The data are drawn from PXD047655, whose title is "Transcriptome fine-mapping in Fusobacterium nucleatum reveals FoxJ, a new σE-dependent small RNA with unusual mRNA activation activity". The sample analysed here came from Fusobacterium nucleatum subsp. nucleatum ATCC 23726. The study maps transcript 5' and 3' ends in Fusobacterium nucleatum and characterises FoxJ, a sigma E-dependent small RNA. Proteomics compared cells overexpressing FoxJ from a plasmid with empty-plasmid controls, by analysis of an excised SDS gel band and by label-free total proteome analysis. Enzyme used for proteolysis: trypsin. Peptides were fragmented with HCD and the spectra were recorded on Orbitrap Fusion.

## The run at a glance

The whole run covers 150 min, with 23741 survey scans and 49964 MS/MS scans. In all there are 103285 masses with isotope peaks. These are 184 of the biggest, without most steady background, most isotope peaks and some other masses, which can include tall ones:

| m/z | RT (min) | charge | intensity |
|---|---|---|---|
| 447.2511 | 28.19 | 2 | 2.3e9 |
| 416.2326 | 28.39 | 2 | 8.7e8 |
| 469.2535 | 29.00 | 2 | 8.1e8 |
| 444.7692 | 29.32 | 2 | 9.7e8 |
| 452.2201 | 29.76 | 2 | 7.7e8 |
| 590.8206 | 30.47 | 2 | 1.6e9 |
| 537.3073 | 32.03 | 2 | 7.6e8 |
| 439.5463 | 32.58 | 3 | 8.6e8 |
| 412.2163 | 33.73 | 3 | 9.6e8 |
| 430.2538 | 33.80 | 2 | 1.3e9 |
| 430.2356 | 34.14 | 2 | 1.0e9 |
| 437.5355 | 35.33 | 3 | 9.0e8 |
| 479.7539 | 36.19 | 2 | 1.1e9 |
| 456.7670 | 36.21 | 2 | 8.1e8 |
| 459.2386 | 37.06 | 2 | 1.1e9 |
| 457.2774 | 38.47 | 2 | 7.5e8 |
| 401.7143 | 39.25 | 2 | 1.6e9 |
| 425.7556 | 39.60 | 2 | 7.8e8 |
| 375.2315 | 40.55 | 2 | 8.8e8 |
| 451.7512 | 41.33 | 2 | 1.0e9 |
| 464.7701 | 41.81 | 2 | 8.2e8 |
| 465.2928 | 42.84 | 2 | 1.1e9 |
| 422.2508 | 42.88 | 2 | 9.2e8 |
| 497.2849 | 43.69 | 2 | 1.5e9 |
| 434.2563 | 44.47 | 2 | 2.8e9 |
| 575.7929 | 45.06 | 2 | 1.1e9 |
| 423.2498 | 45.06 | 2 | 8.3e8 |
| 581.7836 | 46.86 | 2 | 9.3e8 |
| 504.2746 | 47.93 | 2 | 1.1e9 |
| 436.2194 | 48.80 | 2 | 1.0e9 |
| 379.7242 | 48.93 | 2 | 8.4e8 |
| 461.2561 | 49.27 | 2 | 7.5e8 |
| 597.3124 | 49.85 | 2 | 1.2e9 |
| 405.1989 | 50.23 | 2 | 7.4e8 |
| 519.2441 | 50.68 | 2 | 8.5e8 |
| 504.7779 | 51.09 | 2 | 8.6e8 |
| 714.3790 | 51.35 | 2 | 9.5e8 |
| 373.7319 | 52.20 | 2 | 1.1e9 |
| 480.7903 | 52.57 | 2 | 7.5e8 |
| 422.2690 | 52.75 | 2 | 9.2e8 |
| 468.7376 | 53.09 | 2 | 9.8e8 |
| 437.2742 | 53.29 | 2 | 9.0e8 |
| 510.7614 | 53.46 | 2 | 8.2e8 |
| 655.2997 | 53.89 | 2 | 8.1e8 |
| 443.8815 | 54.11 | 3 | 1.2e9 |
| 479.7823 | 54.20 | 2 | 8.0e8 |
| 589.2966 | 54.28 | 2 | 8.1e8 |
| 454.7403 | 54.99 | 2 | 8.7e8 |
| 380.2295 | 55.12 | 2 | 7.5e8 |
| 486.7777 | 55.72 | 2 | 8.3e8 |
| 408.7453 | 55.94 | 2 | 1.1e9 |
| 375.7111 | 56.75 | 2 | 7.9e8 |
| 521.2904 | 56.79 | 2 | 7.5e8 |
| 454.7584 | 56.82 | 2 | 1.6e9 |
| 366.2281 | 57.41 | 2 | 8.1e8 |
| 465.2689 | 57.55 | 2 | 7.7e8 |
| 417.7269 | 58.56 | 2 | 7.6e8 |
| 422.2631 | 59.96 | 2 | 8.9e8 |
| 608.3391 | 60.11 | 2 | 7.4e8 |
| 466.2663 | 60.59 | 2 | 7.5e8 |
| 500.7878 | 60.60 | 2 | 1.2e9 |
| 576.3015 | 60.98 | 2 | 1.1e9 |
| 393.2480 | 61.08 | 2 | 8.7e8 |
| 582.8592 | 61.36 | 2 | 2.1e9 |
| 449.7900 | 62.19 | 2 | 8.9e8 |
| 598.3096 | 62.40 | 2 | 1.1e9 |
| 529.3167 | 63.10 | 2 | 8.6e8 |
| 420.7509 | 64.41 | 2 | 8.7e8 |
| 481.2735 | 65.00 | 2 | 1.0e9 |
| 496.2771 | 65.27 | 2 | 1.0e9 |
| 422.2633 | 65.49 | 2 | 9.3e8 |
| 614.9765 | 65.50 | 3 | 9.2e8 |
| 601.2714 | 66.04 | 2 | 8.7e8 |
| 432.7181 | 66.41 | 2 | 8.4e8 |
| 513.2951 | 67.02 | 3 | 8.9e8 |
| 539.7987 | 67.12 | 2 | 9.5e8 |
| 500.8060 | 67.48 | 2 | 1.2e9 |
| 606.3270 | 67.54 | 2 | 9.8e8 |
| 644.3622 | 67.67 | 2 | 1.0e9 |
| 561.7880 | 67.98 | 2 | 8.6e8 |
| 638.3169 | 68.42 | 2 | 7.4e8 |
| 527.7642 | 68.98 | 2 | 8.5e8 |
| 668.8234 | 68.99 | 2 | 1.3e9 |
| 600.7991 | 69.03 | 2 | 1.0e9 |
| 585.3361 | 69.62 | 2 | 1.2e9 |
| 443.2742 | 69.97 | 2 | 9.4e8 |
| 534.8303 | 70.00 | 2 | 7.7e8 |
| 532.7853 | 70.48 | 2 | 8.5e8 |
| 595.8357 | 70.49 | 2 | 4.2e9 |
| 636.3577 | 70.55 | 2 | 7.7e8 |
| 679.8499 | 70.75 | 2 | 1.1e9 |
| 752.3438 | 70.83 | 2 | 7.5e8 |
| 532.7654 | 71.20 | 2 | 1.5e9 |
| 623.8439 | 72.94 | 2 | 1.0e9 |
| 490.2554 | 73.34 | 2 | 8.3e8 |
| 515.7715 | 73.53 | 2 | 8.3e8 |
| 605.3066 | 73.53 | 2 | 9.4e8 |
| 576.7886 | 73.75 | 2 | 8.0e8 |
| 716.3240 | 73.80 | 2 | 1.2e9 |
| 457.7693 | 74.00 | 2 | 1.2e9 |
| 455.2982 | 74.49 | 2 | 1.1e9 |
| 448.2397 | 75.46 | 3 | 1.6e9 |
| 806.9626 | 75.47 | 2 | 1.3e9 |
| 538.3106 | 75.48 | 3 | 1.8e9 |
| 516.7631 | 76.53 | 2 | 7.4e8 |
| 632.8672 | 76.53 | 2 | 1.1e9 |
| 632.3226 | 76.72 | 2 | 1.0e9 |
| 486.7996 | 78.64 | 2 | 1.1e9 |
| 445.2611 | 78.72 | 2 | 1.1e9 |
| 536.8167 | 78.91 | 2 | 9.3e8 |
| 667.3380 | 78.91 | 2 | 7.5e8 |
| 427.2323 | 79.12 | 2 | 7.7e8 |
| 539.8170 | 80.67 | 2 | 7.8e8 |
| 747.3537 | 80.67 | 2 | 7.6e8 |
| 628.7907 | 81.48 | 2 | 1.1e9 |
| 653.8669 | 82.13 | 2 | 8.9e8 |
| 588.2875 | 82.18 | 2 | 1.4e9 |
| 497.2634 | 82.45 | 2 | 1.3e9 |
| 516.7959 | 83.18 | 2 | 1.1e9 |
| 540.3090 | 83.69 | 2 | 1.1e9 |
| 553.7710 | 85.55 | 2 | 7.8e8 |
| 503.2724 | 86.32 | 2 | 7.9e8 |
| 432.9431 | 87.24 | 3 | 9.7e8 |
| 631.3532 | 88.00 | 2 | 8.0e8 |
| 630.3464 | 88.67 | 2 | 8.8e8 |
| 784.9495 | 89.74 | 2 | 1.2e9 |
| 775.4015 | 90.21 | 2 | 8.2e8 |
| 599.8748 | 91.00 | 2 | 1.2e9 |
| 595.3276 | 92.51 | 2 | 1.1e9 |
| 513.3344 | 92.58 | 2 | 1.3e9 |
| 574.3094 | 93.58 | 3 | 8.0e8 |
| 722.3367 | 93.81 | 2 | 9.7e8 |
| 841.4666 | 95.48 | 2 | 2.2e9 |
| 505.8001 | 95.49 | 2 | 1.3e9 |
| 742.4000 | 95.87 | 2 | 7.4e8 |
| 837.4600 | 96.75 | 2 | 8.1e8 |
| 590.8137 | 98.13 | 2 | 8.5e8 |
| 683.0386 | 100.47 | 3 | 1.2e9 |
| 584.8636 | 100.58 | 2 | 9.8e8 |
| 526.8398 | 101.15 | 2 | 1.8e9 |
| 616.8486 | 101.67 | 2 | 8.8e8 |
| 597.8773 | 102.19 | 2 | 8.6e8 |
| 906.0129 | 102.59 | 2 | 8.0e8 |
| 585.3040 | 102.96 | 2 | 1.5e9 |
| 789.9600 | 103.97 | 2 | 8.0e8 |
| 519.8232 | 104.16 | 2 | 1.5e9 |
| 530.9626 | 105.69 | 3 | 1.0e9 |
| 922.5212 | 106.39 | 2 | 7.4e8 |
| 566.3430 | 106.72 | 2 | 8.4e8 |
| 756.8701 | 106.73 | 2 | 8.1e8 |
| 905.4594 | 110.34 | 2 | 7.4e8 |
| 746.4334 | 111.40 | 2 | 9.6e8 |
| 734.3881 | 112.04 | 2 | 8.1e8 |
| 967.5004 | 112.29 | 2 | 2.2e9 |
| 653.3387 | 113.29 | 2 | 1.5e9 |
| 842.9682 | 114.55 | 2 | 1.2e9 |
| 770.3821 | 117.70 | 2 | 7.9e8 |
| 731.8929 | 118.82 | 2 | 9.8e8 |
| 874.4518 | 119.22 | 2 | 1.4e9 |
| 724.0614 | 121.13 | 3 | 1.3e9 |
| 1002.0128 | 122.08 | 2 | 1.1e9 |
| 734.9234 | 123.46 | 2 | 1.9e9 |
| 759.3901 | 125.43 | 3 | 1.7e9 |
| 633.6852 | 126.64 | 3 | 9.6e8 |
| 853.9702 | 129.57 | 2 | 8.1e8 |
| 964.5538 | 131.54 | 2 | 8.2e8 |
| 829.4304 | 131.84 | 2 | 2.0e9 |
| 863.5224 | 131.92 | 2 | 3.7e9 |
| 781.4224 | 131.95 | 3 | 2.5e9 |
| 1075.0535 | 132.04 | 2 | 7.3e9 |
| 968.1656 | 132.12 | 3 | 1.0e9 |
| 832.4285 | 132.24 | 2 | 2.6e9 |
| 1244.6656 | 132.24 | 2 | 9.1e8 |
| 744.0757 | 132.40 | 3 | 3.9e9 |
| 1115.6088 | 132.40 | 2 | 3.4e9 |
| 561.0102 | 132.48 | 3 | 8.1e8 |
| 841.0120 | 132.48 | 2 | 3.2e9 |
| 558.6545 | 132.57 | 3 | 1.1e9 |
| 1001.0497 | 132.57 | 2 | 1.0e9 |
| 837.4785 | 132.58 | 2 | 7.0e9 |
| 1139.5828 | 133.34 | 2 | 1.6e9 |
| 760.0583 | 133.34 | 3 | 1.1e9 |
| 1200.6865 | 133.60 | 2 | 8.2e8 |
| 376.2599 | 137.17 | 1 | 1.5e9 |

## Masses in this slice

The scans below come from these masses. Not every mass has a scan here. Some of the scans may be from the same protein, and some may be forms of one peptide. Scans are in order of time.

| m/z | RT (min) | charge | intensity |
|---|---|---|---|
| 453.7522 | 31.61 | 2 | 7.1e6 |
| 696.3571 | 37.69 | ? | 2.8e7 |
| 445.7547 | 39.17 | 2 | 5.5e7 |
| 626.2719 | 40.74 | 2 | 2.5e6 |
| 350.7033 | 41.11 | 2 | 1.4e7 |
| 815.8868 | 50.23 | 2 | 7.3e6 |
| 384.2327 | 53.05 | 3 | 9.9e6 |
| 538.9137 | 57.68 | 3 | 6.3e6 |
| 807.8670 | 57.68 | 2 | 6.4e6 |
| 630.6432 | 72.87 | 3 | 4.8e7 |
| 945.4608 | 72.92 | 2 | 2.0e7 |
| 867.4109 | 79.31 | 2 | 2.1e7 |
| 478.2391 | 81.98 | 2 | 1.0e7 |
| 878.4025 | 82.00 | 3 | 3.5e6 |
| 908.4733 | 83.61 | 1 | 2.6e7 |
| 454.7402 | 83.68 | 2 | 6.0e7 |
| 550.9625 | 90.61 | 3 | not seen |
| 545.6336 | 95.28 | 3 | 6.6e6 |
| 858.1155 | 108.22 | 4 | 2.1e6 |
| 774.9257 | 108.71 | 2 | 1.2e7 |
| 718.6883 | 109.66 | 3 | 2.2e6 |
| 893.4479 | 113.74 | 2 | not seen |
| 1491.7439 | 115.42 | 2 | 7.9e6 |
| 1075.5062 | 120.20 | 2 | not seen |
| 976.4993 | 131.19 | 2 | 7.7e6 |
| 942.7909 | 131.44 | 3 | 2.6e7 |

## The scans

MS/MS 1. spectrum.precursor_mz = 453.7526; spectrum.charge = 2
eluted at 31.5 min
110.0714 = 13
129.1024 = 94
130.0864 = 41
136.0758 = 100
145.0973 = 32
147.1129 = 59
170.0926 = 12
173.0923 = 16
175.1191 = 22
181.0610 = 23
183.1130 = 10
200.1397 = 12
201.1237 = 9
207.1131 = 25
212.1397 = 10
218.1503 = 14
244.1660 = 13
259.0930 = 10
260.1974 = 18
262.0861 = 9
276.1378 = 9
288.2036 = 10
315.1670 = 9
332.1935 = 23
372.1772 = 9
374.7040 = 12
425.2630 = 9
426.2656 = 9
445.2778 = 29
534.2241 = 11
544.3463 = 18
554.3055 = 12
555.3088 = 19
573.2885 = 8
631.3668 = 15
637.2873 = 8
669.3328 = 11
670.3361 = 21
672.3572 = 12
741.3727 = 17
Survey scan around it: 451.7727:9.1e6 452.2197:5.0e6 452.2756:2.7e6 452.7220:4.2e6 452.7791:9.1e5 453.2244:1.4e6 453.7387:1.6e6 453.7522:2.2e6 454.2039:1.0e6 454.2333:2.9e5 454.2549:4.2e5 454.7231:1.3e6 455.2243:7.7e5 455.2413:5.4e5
Potential peptides:
* M(+15.99)KEEILK (firm, 99%)
Source protein: Phenylalanine--tRNA ligase alpha subunit (pheS, Q8RHB4)
Interpreted peaks:
147.1129  y1
260.1974  y2
631.3668  y5
276.1378  b2
534.2241  b4
129.1024  y1-H2O
130.0864  y1-NH3
212.1397  b2-CH4SO

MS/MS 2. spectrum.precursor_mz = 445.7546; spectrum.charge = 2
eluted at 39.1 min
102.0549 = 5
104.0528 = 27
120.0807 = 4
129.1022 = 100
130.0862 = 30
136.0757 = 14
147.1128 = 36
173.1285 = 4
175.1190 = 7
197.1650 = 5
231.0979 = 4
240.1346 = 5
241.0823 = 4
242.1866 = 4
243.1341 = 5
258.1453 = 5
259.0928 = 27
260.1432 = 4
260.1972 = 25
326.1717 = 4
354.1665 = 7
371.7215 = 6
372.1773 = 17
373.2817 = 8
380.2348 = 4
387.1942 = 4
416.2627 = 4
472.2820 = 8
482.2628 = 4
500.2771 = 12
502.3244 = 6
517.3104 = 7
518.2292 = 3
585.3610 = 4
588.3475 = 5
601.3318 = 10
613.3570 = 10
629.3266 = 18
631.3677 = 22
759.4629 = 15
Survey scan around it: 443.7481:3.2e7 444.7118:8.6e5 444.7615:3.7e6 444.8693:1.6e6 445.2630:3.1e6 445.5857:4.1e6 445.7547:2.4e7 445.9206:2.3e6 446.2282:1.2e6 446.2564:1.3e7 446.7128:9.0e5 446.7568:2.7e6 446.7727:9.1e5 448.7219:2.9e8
Against scan 1, the neutral mass is about 16.00 Da lighter. Shared peaks include that scan's y1, y2 and y5. Moved by the same mass: scan 1's b2 to 260.1432, b4 to 518.2292.
Potential peptides:
* MKEEILK (firm, 99%)
Source protein: Phenylalanine--tRNA ligase alpha subunit (pheS, Q8RHB4)
Interpreted peaks:
147.1128  y1
260.1972  y2
373.2817  y3
502.3244  y4
631.3677  y5
759.4629  y6
380.2348  y6^2
260.1432  b2
518.2292  b4
129.1022  y1-H2O
130.0862  y1-NH3
242.1866  y2-H2O
613.3570  y5-H2O
371.7215  y6-NH3^2
354.1665  int EEI-H2O
372.1773  int EEI
102.0549  Imm-E
104.0528  Imm-M

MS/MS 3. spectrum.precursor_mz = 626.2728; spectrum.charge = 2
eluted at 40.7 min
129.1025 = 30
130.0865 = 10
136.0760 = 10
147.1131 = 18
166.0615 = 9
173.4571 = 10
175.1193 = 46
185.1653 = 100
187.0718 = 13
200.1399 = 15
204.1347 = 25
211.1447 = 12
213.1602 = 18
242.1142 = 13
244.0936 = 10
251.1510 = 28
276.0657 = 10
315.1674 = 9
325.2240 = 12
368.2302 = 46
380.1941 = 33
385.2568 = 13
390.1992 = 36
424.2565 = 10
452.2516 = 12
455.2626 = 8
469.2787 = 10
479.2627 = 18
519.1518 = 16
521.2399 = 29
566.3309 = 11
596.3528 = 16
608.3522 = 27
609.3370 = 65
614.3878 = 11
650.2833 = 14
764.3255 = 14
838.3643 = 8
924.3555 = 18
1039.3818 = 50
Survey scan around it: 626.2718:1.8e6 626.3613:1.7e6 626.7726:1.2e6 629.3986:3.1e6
Potential peptides:
* VIDC(+57.02)NEMGEGK (firm, 99%)
Source protein: Transcriptional regulator, Rrf2 family (HMPREF0397_1149, D5RD64)
Interpreted peaks:
147.1131  y1
204.1347  y2
390.1992  y4
521.2399  y5
650.2833  y6
764.3255  y7
924.3555  y8
1039.3818  y9
213.1602  b2
129.1025  y1-H2O
130.0865  y1-NH3
315.1674  y3-H2O
185.1653  a2
244.0936  int GEG
519.1518  int DC(+57.02)NE

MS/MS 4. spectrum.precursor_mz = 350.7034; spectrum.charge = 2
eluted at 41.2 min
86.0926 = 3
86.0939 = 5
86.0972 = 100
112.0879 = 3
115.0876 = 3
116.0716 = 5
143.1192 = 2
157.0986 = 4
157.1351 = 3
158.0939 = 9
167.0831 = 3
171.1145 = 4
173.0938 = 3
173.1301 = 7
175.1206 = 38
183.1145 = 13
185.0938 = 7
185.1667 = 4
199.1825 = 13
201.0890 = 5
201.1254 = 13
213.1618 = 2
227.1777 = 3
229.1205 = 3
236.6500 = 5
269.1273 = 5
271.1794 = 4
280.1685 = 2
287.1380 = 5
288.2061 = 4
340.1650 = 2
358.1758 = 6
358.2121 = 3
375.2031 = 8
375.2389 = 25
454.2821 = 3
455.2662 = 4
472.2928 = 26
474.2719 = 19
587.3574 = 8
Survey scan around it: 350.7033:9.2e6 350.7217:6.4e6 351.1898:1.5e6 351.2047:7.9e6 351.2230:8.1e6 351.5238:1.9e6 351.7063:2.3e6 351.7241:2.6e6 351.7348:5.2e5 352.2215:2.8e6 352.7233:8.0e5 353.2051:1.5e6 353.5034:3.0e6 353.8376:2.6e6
Potential peptides:
* GVSVNPK (fair, 75%)
* other (speculative, 25%)
Source protein: Outer membrane autotransporter barrel domain protein (HMPREF3221_00079, A0A133PE80), if the peptide is right
Interpreted peaks:
358.2121  y3
157.0986  b2

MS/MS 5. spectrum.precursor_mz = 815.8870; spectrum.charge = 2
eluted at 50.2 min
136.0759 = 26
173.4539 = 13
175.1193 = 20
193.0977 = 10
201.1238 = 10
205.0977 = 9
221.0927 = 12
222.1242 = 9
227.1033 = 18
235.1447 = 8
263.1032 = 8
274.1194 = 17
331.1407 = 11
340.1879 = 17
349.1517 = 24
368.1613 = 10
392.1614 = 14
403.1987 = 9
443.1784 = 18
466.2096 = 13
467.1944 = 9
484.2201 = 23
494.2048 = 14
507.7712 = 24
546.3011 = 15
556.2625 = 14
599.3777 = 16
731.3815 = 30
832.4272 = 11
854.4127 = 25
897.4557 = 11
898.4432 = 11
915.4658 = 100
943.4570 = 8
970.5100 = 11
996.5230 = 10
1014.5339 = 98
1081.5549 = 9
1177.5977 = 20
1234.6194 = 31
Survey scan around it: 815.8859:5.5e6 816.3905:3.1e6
Potential peptides: no confident match

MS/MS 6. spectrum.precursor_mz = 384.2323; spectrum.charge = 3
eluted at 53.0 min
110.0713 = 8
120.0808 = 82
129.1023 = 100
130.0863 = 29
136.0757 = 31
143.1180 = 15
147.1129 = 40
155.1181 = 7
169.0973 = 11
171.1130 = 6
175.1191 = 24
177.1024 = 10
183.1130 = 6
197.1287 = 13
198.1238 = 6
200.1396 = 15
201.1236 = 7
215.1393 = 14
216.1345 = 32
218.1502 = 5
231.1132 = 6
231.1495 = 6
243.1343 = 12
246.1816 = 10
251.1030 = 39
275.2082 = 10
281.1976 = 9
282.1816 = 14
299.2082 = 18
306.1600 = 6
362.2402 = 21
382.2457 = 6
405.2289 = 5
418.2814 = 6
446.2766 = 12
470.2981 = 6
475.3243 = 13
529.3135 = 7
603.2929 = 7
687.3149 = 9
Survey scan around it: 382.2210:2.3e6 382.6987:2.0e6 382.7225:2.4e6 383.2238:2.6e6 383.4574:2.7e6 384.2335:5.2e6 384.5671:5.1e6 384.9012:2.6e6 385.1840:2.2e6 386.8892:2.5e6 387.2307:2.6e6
Potential peptides:
* KGIFTELSKK (firm, 99%)
Source protein: Phenylalanine--tRNA ligase alpha subunit (pheS, Q8RHB4)
Interpreted peaks:
147.1129  y1
275.2082  y2
362.2402  y3
475.3243  y4
299.2082  b3
446.2766  b4
129.1023  y1-H2O
130.0863  y1-NH3
169.0973  b2-NH3
281.1976  b3-H2O
282.1816  b3-NH3
529.3135  b5-H2O
418.2814  a4
120.0808  Imm-F

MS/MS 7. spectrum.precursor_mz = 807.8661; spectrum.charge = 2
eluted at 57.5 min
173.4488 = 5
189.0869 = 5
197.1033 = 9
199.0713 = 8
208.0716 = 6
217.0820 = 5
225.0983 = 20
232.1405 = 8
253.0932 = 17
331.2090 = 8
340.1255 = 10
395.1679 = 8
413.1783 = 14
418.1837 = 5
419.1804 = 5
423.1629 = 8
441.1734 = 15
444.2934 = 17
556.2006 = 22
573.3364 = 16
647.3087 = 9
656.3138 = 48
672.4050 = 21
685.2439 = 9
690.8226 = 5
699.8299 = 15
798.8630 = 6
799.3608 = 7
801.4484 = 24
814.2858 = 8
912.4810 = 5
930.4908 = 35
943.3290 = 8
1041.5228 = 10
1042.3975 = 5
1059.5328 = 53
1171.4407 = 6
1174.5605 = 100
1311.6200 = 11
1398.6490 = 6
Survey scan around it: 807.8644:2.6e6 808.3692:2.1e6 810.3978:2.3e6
Potential peptides:
* DTSHDEEEVEIVRG (firm, 99%)
Source protein: Cell division protein SepF (HMPREF0397_0089, D5RA54)
Interpreted peaks:
232.1405  y2
331.2090  y3
444.2934  y4
573.3364  y5
672.4050  y6
801.4484  y7
930.4908  y8
1059.5328  y9
1174.5605  y10
1311.6200  y11
656.3138  y11^2
1398.6490  y12
699.8299  y12^2
217.0820  b2
441.1734  b4
556.2006  b5
685.2439  b6
814.2858  b7
943.3290  b8
1042.3975  b9
1171.4407  b10
912.4810  y8-H2O
1041.5228  y9-H2O
647.3087  y11-H2O^2
690.8226  y12-H2O^2
199.0713  b2-H2O
423.1629  b4-H2O
189.0869  a2
413.1783  a4
798.8630  precursor-H2O^2
799.3608  precursor-NH3^2
197.1033  int SH-CO
225.0983  int SH
253.0932  int HD
340.1255  int SHD

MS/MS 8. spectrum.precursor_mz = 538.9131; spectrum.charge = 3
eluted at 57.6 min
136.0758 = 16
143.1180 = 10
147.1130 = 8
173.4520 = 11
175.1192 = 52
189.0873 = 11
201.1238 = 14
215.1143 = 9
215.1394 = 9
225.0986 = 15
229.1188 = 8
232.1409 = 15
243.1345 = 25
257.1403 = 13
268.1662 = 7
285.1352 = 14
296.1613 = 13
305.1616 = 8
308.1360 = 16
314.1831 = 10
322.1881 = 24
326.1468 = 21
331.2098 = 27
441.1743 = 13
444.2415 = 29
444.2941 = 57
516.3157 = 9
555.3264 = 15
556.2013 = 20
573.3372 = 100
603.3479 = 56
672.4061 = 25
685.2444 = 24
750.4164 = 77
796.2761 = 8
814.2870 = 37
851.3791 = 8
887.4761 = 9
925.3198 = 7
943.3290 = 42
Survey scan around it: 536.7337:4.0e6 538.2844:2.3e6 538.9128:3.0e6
The same neutral mass as scan 7, in a different charge state and at about the same time. The peaks in common include scan 7's b6, b7, b8, y2, y3, y4, y5 and y6.
Potential peptides:
* DTSHDEEEVEIVRG (firm, 99%)
Source protein: Cell division protein SepF (HMPREF0397_0089, D5RA54)
Interpreted peaks:
232.1409  y2
331.2098  y3
444.2941  y4
573.3372  y5
672.4061  y6
441.1743  b4
556.2013  b5
685.2444  b6
814.2870  b7
943.3290  b8
215.1143  y2-NH3
314.1831  y3-NH3
555.3264  y5-H2O
796.2761  b7-H2O
925.3198  b8-H2O
189.0873  a2
201.1238  int EV-CO
215.1394  int EI-CO
225.0986  int SH
229.1188  int EV
243.1345  int EI
308.1360  int TSH-H2O
326.1468  int TSH

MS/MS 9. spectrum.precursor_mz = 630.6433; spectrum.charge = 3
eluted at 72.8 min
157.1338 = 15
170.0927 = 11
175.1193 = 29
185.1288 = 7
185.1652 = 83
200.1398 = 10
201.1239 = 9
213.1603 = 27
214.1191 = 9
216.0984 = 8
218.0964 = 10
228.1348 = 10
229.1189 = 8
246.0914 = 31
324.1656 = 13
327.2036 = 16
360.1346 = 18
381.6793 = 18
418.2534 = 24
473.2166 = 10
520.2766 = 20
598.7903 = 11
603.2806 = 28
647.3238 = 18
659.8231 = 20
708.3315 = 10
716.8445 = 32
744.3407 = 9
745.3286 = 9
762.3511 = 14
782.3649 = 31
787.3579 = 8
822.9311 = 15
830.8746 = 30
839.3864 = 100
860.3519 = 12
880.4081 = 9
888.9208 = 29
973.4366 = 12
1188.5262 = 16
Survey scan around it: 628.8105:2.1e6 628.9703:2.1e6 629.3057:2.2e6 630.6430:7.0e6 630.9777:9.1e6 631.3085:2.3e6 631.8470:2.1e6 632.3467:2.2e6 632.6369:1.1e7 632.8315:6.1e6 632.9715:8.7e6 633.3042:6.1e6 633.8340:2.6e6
Potential peptides:
* IVNMNLSQLDDNDSRR (firm, 99%)
Source protein: Cell division protein SepF (HMPREF0397_0089, D5RA54)
Interpreted peaks:
175.1193  y1
418.2534  y3
647.3238  y5
324.1656  y5^2
762.3511  y6
381.6793  y6^2
603.2806  y10^2
659.8231  y11^2
716.8445  y12^2
782.3649  y13^2
839.3864  y14^2
888.9208  y15^2
213.1603  b2
327.2036  b3
744.3407  y6-H2O
745.3286  y6-NH3
860.3519  y7-NH3
973.4366  y8-NH3
1188.5262  y10-NH3
708.3315  y12-NH3^2
830.8746  y14-NH3^2
880.4081  y15-NH3^2
185.1652  a2
200.1398  int NL-CO
201.1239  int LS
214.1191  int VN
216.0984  int SQ
218.0964  int NM-CO
228.1348  int NL
229.1189  int LD
246.0914  int NM
360.1346  int NMN
473.2166  int NMNL

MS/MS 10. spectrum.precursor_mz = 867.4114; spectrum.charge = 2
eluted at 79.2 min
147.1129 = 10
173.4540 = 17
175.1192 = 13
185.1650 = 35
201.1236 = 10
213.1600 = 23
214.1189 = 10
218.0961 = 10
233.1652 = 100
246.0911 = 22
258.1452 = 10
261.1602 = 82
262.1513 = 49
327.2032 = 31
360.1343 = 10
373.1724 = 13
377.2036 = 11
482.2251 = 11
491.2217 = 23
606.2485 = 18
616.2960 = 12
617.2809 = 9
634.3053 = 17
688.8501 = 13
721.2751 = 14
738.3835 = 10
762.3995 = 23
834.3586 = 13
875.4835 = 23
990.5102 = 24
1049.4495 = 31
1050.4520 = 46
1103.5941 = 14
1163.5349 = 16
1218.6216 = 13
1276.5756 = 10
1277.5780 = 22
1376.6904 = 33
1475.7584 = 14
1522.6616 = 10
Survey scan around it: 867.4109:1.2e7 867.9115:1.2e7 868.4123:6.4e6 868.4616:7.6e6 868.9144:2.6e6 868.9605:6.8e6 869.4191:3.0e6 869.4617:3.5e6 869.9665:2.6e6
Against scan 9, the neutral mass is about 156.10 Da lighter. The peaks in common include scan 9's b2, b3 and y1. Moved by the same mass: that scan's y3 to 262.1513 (y2 here), y5 to 491.2217 (y4 here), y6 to 606.2485 (y5 here).
Potential peptides:
* IVNMNLSQLDDNDSR (firm, 99%)
Source protein: Cell division protein SepF (HMPREF0397_0089, D5RA54)
Interpreted peaks:
175.1192  y1
262.1513  y2
491.2217  y4
606.2485  y5
721.2751  y6
834.3586  y7
1049.4495  y9
1276.5756  y11
213.1600  b2
327.2032  b3
185.1650  a2
360.1343  int NMN

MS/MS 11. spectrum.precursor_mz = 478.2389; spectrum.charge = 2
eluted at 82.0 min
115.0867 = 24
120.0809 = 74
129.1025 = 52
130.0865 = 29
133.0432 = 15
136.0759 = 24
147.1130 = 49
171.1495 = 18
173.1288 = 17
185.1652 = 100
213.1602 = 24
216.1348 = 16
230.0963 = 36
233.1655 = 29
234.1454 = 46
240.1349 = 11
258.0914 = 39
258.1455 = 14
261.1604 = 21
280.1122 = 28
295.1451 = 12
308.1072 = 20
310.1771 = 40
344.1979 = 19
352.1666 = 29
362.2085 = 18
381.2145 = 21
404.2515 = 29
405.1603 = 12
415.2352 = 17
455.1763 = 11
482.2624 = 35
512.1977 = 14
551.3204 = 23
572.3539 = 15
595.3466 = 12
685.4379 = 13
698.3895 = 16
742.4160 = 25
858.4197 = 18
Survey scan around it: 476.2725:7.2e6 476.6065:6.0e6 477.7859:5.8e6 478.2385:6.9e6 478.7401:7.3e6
Potential peptides:
* PC(+57.02)FFGLSK (firm, 99%)
Source protein: ABC transporter, ATP-binding protein (HMPREF0397_1685, D5REQ0)
Interpreted peaks:
147.1130  y1
234.1454  y2
404.2515  y4
551.3204  y5
698.3895  y6
858.4197  y7
258.0914  b2
405.1603  b3
129.1025  y1-H2O
130.0865  y1-NH3
216.1348  y2-H2O
230.0963  a2
240.1349  int GLS-H2O
258.1455  int GLS
352.1666  int FFG
455.1763  int C(+57.02)FF
512.1977  int C(+57.02)FFG
120.0809  Imm-F
133.0432  Imm-C(cam)

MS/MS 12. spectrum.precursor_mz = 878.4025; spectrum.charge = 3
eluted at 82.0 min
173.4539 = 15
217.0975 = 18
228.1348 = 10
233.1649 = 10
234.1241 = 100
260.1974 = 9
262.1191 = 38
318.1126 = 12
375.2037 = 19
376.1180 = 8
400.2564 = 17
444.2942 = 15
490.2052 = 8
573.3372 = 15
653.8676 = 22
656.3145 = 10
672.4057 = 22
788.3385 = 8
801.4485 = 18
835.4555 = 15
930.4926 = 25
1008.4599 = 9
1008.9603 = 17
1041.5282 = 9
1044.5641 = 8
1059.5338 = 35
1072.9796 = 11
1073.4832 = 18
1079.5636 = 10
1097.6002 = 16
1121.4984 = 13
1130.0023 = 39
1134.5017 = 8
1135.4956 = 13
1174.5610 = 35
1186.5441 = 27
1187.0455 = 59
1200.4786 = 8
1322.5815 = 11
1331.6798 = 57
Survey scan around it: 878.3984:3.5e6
Compared with scan 7, this peptide measures about 1018.47 Da heavier. Shared peaks include scan 7's y4, y5, y6, y7, y8, y9, y10 and y11^2.
Potential peptides:
* NFLNEMNRDTSHDEEEVEIVRG (firm, 99%)
Source protein: Cell division protein SepF (HMPREF0397_0089, D5RA54)
Interpreted peaks:
444.2942  y4
573.3372  y5
672.4057  y6
801.4485  y7
930.4926  y8
1059.5338  y9
1174.5610  y10
656.3145  y11^2
1008.4599  y17^2
1072.9796  y18^2
1130.0023  y19^2
1186.5441  y20^2
262.1191  b2
375.2037  b3
1134.5017  b9
1322.5815  b11
1041.5282  y9-H2O
1121.4984  y19-NH3^2
234.1241  a2
228.1348  int LN
1008.9603  y17^2 M+1
1073.4832  y18^2 M+1
1187.0455  y20^2 M+1

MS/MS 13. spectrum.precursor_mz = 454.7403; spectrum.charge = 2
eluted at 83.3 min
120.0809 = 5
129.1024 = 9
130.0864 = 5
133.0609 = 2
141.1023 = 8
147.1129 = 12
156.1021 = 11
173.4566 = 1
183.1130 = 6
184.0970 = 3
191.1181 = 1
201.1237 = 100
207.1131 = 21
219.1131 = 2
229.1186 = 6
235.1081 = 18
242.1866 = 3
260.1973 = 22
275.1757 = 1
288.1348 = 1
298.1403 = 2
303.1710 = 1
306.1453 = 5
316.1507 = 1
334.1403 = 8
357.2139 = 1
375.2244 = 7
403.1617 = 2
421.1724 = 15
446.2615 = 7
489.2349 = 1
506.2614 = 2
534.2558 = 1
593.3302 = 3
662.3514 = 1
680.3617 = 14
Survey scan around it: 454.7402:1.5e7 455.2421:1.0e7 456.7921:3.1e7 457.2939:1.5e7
Potential peptides:
* DISFADLK (firm, 99%)
Source protein: Phenylalanine--tRNA ligase alpha subunit (pheS, Q8RHB4)
Interpreted peaks:
147.1129  y1
260.1973  y2
375.2244  y3
446.2615  y4
593.3302  y5
680.3617  y6
229.1186  b2
316.1507  b3
534.2558  b5
129.1024  y1-H2O
130.0864  y1-NH3
242.1866  y2-H2O
357.2139  y3-H2O
662.3514  y6-H2O
298.1403  b3-H2O
201.1237  a2
506.2614  a5
191.1181  int FA-CO
207.1131  int SF-CO
219.1131  int FA
235.1081  int SF
288.1348  int SFA-H2O
306.1453  int SFA
334.1403  int FAD
421.1724  int SFAD
120.0809  Imm-F

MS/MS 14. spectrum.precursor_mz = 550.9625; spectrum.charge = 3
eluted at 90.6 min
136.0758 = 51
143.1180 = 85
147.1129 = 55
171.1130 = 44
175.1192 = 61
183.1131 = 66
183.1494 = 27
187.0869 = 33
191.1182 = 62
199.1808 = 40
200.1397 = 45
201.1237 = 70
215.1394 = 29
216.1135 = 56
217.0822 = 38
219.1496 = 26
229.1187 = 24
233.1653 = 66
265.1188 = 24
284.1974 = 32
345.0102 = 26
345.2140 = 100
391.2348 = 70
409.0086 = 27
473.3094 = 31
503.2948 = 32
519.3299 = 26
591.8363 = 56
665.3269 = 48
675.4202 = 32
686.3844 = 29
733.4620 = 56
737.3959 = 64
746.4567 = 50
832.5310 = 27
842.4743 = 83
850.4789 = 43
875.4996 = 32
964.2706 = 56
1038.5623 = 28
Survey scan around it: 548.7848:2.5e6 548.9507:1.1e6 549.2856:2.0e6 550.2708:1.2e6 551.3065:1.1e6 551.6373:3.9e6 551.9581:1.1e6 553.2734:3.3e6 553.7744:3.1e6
Potential peptides:
* M(+15.99)TDNIDIVFLKPTK (good, 90%)
Source protein: Cell division protein SepF (HMPREF0397_0089, D5RA54)
Interpreted peaks:
147.1129  y1
345.2140  y3
473.3094  y4
733.4620  y6
832.5310  y7
Likely co-fragmented peptide: GLILSEYEAGVKPFK, charge 3, m/z 550.97; its peaks: b2 171.1130, b3 284.1974, y3 391.2348, y4 519.3299, y6 675.4202, y7 746.4567, y8 875.4996, y9 1038.5623

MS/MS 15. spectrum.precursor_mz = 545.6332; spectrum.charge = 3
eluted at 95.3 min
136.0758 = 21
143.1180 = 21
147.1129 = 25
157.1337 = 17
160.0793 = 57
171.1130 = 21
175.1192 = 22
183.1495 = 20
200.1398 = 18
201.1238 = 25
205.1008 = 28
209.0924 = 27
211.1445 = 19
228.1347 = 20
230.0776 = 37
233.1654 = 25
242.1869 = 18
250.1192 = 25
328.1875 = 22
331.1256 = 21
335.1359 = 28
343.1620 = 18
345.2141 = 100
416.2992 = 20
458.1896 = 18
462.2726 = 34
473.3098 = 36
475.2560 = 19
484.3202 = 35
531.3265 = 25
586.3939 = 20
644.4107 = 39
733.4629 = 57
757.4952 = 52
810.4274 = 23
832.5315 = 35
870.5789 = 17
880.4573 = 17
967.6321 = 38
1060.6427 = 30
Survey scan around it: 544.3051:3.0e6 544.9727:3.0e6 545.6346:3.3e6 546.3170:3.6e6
Against scan 14, the neutral mass is about 15.99 Da lighter. The peaks in common include that scan's y1, y3, y4, y6 and y7.
Potential peptides:
* MTDNIDIVFLKPTK (firm, 99%)
Source protein: Cell division protein SepF (HMPREF0397_0089, D5RA54)
Interpreted peaks:
147.1129  y1
345.2141  y3
473.3098  y4
586.3939  y5
733.4629  y6
832.5315  y7
1060.6427  y9
328.1875  y3-NH3
205.1008  a2
331.1256  int TDN
343.1620  int DNI
458.1896  int DNID
475.2560  int DIVF

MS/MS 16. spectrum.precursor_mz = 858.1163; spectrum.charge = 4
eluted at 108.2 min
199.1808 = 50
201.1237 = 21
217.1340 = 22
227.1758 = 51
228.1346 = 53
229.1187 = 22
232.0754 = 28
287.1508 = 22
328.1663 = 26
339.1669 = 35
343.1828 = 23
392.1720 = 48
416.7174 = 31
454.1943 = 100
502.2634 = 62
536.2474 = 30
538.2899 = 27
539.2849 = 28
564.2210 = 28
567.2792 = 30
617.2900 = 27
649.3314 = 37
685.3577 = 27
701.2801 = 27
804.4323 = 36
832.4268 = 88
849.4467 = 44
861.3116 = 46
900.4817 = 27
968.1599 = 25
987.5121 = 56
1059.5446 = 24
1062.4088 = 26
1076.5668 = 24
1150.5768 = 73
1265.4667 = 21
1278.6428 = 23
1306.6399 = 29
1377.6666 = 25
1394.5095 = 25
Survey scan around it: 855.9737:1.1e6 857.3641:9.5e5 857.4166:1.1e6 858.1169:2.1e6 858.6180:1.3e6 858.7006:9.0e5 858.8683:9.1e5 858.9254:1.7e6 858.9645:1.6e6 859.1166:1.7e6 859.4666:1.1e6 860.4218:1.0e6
Potential peptides:
* FRPHFFPFTEPSAEMDVEC(+57.02)MIC(+57.02)HGDGC(+57.02)R (good, 90%)
Source protein: Phenylalanine--tRNA ligase alpha subunit (pheS, Q8RHB4)
Interpreted peaks:
392.1720  y3
564.2210  y5
701.2801  y6
861.3116  y7
1265.4667  y10
1394.5095  y11
1062.4088  y18^2
538.2899  b4
685.3577  b5
343.1828  b5^2
832.4268  b6
416.7174  b6^2
1306.6399  b10
287.1508  b2-NH3
804.4323  a6
1278.6428  a10

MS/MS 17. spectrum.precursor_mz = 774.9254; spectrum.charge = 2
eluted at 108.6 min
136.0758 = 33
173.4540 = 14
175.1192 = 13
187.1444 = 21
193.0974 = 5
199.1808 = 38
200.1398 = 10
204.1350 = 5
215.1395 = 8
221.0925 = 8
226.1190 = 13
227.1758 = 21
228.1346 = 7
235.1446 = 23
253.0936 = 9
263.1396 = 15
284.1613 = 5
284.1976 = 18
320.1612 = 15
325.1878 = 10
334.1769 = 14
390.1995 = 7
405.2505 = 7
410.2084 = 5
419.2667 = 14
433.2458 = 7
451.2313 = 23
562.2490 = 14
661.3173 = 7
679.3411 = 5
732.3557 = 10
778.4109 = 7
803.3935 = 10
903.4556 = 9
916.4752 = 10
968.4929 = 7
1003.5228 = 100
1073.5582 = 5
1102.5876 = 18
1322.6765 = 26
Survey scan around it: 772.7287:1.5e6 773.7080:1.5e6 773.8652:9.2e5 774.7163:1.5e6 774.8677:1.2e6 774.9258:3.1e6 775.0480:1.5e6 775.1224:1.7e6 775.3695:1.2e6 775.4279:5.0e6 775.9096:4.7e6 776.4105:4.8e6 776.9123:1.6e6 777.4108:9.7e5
Potential peptides:
* IIGYVPQVLDFER (firm, 99%)
Source protein: ABC transporter, ATP-binding protein (HMPREF0397_1685, D5REQ0)
Interpreted peaks:
175.1192  y1
451.2313  y3
679.3411  y5
778.4109  y6
1003.5228  y8
1102.5876  y9
1322.6765  y11
227.1758  b2
284.1976  b3
199.1808  a2
193.0974  int GY-CO
200.1398  int QV-CO
221.0925  int GY
226.1190  int PQ
228.1346  int QV
235.1446  int YV-CO
263.1396  int YV
320.1612  int GYV
325.1878  int VPQ
334.1769  int IGY
433.2458  int IGYV
136.0758  Imm-Y
Likely co-fragmented peptide: TISFSVLAAVGDGEGK, charge 2, m/z 775.91; its peaks: y2 204.1350, b2 215.1395, y4 390.1995, y6 562.2490, y7 661.3173, y8 732.3557, y9 803.3935, y10 916.4752

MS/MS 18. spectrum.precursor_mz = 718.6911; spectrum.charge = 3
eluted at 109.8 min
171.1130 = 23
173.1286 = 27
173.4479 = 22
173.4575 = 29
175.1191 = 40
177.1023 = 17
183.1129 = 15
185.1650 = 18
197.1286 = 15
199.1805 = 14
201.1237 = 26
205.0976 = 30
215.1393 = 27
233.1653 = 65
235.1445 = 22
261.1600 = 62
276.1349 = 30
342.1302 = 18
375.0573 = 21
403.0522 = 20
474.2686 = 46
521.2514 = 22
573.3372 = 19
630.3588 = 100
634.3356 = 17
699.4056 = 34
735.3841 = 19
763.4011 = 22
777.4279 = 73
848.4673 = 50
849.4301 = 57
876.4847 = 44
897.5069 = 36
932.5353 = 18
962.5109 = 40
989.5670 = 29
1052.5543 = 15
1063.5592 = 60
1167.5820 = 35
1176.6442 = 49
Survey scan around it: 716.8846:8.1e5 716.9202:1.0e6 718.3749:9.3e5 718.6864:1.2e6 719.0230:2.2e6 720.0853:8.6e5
Potential peptides:
* YVGLNPDEVN(+0.98)GFAFGVGIER (good, 85%)
* other (speculative, 15%)
Source protein: Phenylalanine--tRNA ligase alpha subunit (pheS, Q8RHB4)
Interpreted peaks:
175.1191  y1
474.2686  y4
573.3372  y5
630.3588  y6
777.4279  y7
848.4673  y8
1052.5543  y10
1167.5820  y11
235.1445  a2
276.1349  int GFA
342.1302  int PDE

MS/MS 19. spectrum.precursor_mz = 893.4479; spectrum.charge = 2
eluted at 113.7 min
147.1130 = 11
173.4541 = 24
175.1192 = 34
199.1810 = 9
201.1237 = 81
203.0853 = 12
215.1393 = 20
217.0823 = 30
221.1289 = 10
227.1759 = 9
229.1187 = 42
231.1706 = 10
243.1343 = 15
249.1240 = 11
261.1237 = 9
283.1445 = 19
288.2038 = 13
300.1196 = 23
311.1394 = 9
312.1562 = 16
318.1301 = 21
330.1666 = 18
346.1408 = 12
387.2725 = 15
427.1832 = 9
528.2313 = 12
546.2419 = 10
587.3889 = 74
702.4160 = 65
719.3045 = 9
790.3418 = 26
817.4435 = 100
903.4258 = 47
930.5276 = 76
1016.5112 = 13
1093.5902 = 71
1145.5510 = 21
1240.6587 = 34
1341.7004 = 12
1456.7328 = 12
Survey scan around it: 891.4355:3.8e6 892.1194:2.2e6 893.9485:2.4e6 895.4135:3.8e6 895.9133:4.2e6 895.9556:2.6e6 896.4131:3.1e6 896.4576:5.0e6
Potential peptides:
* DLTDTFYLN(+0.98)DSIVLR (firm, 99%)
Source protein: Phenylalanine--tRNA ligase alpha subunit (pheS, Q8RHB4)
Interpreted peaks:
175.1192  y1
288.2038  y2
387.2725  y3
587.3889  y5
702.4160  y6
817.4435  y7
930.5276  y8
1093.5902  y9
1240.6587  y10
1341.7004  y11
1456.7328  y12
229.1187  b2
330.1666  b3
546.2419  b5
312.1562  b3-H2O
427.1832  b4-H2O
528.2313  b5-H2O
201.1237  a2
215.1393  int LT
217.0823  int TD
221.1289  int TF-CO
249.1240  int TF
283.1445  int FY-CO
300.1196  int TDT-H2O
311.1394  int FY
318.1301  int TDT

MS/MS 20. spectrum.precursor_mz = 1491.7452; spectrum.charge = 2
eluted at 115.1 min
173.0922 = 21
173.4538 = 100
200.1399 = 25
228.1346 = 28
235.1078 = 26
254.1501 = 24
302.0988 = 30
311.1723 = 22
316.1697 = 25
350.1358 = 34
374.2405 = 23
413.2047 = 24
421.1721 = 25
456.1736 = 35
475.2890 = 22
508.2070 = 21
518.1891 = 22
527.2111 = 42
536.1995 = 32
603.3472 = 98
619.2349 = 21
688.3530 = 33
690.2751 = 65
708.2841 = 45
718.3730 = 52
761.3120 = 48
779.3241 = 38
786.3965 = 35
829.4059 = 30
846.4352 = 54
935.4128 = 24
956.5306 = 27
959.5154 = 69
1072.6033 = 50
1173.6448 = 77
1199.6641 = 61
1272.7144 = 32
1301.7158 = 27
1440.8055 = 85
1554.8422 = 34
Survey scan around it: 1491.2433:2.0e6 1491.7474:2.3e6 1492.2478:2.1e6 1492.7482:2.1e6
Potential peptides: unknown
Part of the spectrum fits: ATADGEYAVGVTYENPAVTLLQDGATNLK, charge 2, m/z 1491.24; its peaks: b2 173.0922, y3 374.2405, y4 475.2890, y6 603.3472, b7 708.2841, y7 718.3730, b8 779.3241, y8 846.4352, b10 935.4128, y9 959.5154, y10 1072.6033, y11 1173.6448, y12 1272.7144, y14 1440.8055, y15 1554.8422

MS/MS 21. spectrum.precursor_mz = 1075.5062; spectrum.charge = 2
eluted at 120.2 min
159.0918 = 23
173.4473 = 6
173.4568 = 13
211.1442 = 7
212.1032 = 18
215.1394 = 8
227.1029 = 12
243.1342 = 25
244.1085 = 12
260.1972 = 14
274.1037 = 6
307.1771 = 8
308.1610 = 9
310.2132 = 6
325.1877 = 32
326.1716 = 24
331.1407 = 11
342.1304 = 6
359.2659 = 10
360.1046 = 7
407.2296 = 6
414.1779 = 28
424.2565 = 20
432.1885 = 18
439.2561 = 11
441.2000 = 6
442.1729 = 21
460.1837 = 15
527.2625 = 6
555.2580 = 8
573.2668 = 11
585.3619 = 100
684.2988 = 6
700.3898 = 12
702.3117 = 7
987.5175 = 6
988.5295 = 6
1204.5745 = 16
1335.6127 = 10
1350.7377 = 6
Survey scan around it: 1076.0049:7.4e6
Potential peptides:
* ESGWIEIMGC(+57.02)GMVDPEVLK (firm, 99%)
Source protein: Phenylalanine--tRNA ligase alpha subunit (pheS, Q8RHB4)
Interpreted peaks:
260.1972  y2
359.2659  y3
585.3619  y5
700.3898  y6
987.5175  y9
1204.5745  y11
1335.6127  y12
274.1037  b3
460.1837  b4
573.2668  b5
702.3117  b6
442.1729  b4-H2O
555.2580  b5-H2O
684.2988  b6-H2O
432.1885  a4
215.1394  int IE-CO
227.1029  int PE
243.1342  int IE
244.1085  int GW
308.1610  int PEV-H2O
326.1716  int PEV
331.1407  int SGW
342.1304  int DPE
439.2561  int PEVL
441.2000  int VDPE
159.0918  Imm-W
988.5295  y9 M+1

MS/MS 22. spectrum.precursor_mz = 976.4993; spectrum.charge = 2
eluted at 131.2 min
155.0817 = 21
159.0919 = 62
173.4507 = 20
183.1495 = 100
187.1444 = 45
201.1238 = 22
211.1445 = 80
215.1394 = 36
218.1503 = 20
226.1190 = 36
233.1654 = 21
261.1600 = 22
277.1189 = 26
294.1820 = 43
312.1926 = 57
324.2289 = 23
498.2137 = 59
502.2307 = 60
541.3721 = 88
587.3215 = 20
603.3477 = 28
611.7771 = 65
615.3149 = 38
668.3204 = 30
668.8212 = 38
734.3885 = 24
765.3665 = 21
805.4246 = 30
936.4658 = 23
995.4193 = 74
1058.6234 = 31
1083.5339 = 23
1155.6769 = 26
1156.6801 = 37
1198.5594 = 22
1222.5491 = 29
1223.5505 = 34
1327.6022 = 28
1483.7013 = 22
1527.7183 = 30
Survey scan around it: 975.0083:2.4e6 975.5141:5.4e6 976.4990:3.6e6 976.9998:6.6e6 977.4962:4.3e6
Potential peptides:
* TLPITVEDFMAMTNQIK (firm, 99%)
Source protein: ABC transporter, ATP-binding protein (HMPREF0397_1685, D5REQ0)
Interpreted peaks:
603.3477  y5
734.3885  y6
805.4246  y7
936.4658  y8
1083.5339  y9
1198.5594  y10
1327.6022  y11
1527.7183  y13
215.1394  b2
312.1926  b3
294.1820  b3-H2O
187.1444  a2
324.2289  int LPI

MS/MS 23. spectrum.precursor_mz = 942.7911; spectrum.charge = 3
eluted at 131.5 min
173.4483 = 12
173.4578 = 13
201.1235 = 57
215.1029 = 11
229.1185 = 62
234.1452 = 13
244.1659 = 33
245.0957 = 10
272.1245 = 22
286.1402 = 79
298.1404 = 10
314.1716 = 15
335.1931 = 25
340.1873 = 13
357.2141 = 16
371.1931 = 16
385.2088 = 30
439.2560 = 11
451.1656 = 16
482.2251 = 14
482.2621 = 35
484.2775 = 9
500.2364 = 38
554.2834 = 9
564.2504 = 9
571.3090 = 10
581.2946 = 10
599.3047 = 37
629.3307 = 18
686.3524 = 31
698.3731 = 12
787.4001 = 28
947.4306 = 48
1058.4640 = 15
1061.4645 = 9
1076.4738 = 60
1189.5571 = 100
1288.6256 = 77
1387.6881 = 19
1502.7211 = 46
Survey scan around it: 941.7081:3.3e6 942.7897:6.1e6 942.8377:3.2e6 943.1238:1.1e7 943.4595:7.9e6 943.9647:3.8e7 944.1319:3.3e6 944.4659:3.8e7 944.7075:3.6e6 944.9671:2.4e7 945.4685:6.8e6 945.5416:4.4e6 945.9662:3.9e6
Potential peptides:
* MGFDIVDGPEIETVEYNFDALNIPK (tentative, 60%)
* other (tentative, 40%)
Source protein: Phenylalanine--tRNA ligase alpha subunit (pheS, Q8RHB4), if the peptide is right
Interpreted peaks:
244.1659  y2
451.1656  b4
564.2504  b5
1061.4645  b10

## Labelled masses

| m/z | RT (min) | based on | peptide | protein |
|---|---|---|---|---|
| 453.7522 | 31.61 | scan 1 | M(+15.99)KEEILK | pheS |
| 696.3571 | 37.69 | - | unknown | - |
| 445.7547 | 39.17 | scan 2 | MKEEILK | pheS |
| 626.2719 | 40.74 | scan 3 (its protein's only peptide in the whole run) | VIDC(+57.02)NEMGEGK | Transcriptional regulator, Rrf2 family (D5RD64) (rests on one peptide) |
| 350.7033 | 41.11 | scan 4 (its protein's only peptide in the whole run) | GVSVNPK (uncertain) | Outer membrane autotransporter barrel domain protein (A0A133PE80), if the peptide is right (rests on one peptide) |
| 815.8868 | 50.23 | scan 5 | unknown | - |
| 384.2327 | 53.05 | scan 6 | KGIFTELSKK | pheS |
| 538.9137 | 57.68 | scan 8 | DTSHDEEEVEIVRG | Cell division protein SepF (D5RA54) |
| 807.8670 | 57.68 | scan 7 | DTSHDEEEVEIVRG | Cell division protein SepF (D5RA54) |
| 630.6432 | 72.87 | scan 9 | IVNMNLSQLDDNDSRR | Cell division protein SepF (D5RA54) |
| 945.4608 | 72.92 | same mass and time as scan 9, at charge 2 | IVNMNLSQLDDNDSRR | Cell division protein SepF (D5RA54) |
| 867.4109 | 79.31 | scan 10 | IVNMNLSQLDDNDSR | Cell division protein SepF (D5RA54) |
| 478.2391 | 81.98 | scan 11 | PC(+57.02)FFGLSK | ABC transporter, ATP-binding protein (D5REQ0) |
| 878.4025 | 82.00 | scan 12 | NFLNEMNRDTSHDEEEVEIVRG | Cell division protein SepF (D5RA54) |
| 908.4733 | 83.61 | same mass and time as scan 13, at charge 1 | DISFADLK | pheS |
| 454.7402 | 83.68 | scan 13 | DISFADLK | pheS |
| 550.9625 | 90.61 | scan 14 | M(+15.99)TDNIDIVFLKPTK | Cell division protein SepF (D5RA54) |
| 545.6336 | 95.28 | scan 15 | MTDNIDIVFLKPTK | Cell division protein SepF (D5RA54) |
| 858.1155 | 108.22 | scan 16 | FRPHFFPFTEPSAEMDVEC(+57.02)MIC(+57.02)HGDGC(+57.02)R | pheS |
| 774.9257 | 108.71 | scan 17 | IIGYVPQVLDFER | ABC transporter, ATP-binding protein (D5REQ0) |
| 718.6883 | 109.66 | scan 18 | YVGLNPDEVN(+0.98)GFAFGVGIER | pheS |
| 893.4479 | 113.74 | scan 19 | DLTDTFYLN(+0.98)DSIVLR | pheS |
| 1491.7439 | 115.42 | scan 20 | unknown | - |
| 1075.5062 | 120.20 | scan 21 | ESGWIEIMGC(+57.02)GMVDPEVLK | pheS |
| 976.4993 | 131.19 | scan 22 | TLPITVEDFMAMTNQIK | ABC transporter, ATP-binding protein (D5REQ0) |
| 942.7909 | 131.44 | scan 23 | MGFDIVDGPEIETVEYNFDALNIPK (uncertain) | pheS, if the peptide is right |

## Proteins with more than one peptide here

- Scans 1, 2, 6, 13, 16, 18, 19 and 21: 7 peptides of Phenylalanine--tRNA ligase alpha subunit (pheS, Q8RHB4). These scans cover residues 1-7, 36-45, 154-168, 218-225, 243-270 and 274-312 of its 338 residues. Scan 23 may belong here too.
- Scans 7, 8, 9, 10, 12, 14 and 15: 5 peptides of Cell division protein SepF (HMPREF0397_0089, D5RA54). These scans cover residues 1-14, 30-45 and 77-98 of its 98 residues.
- Scans 11, 17 and 22: 3 peptides of ABC transporter, ATP-binding protein (HMPREF0397_1685, D5REQ0). These scans cover residues 70-107 of its 229 residues.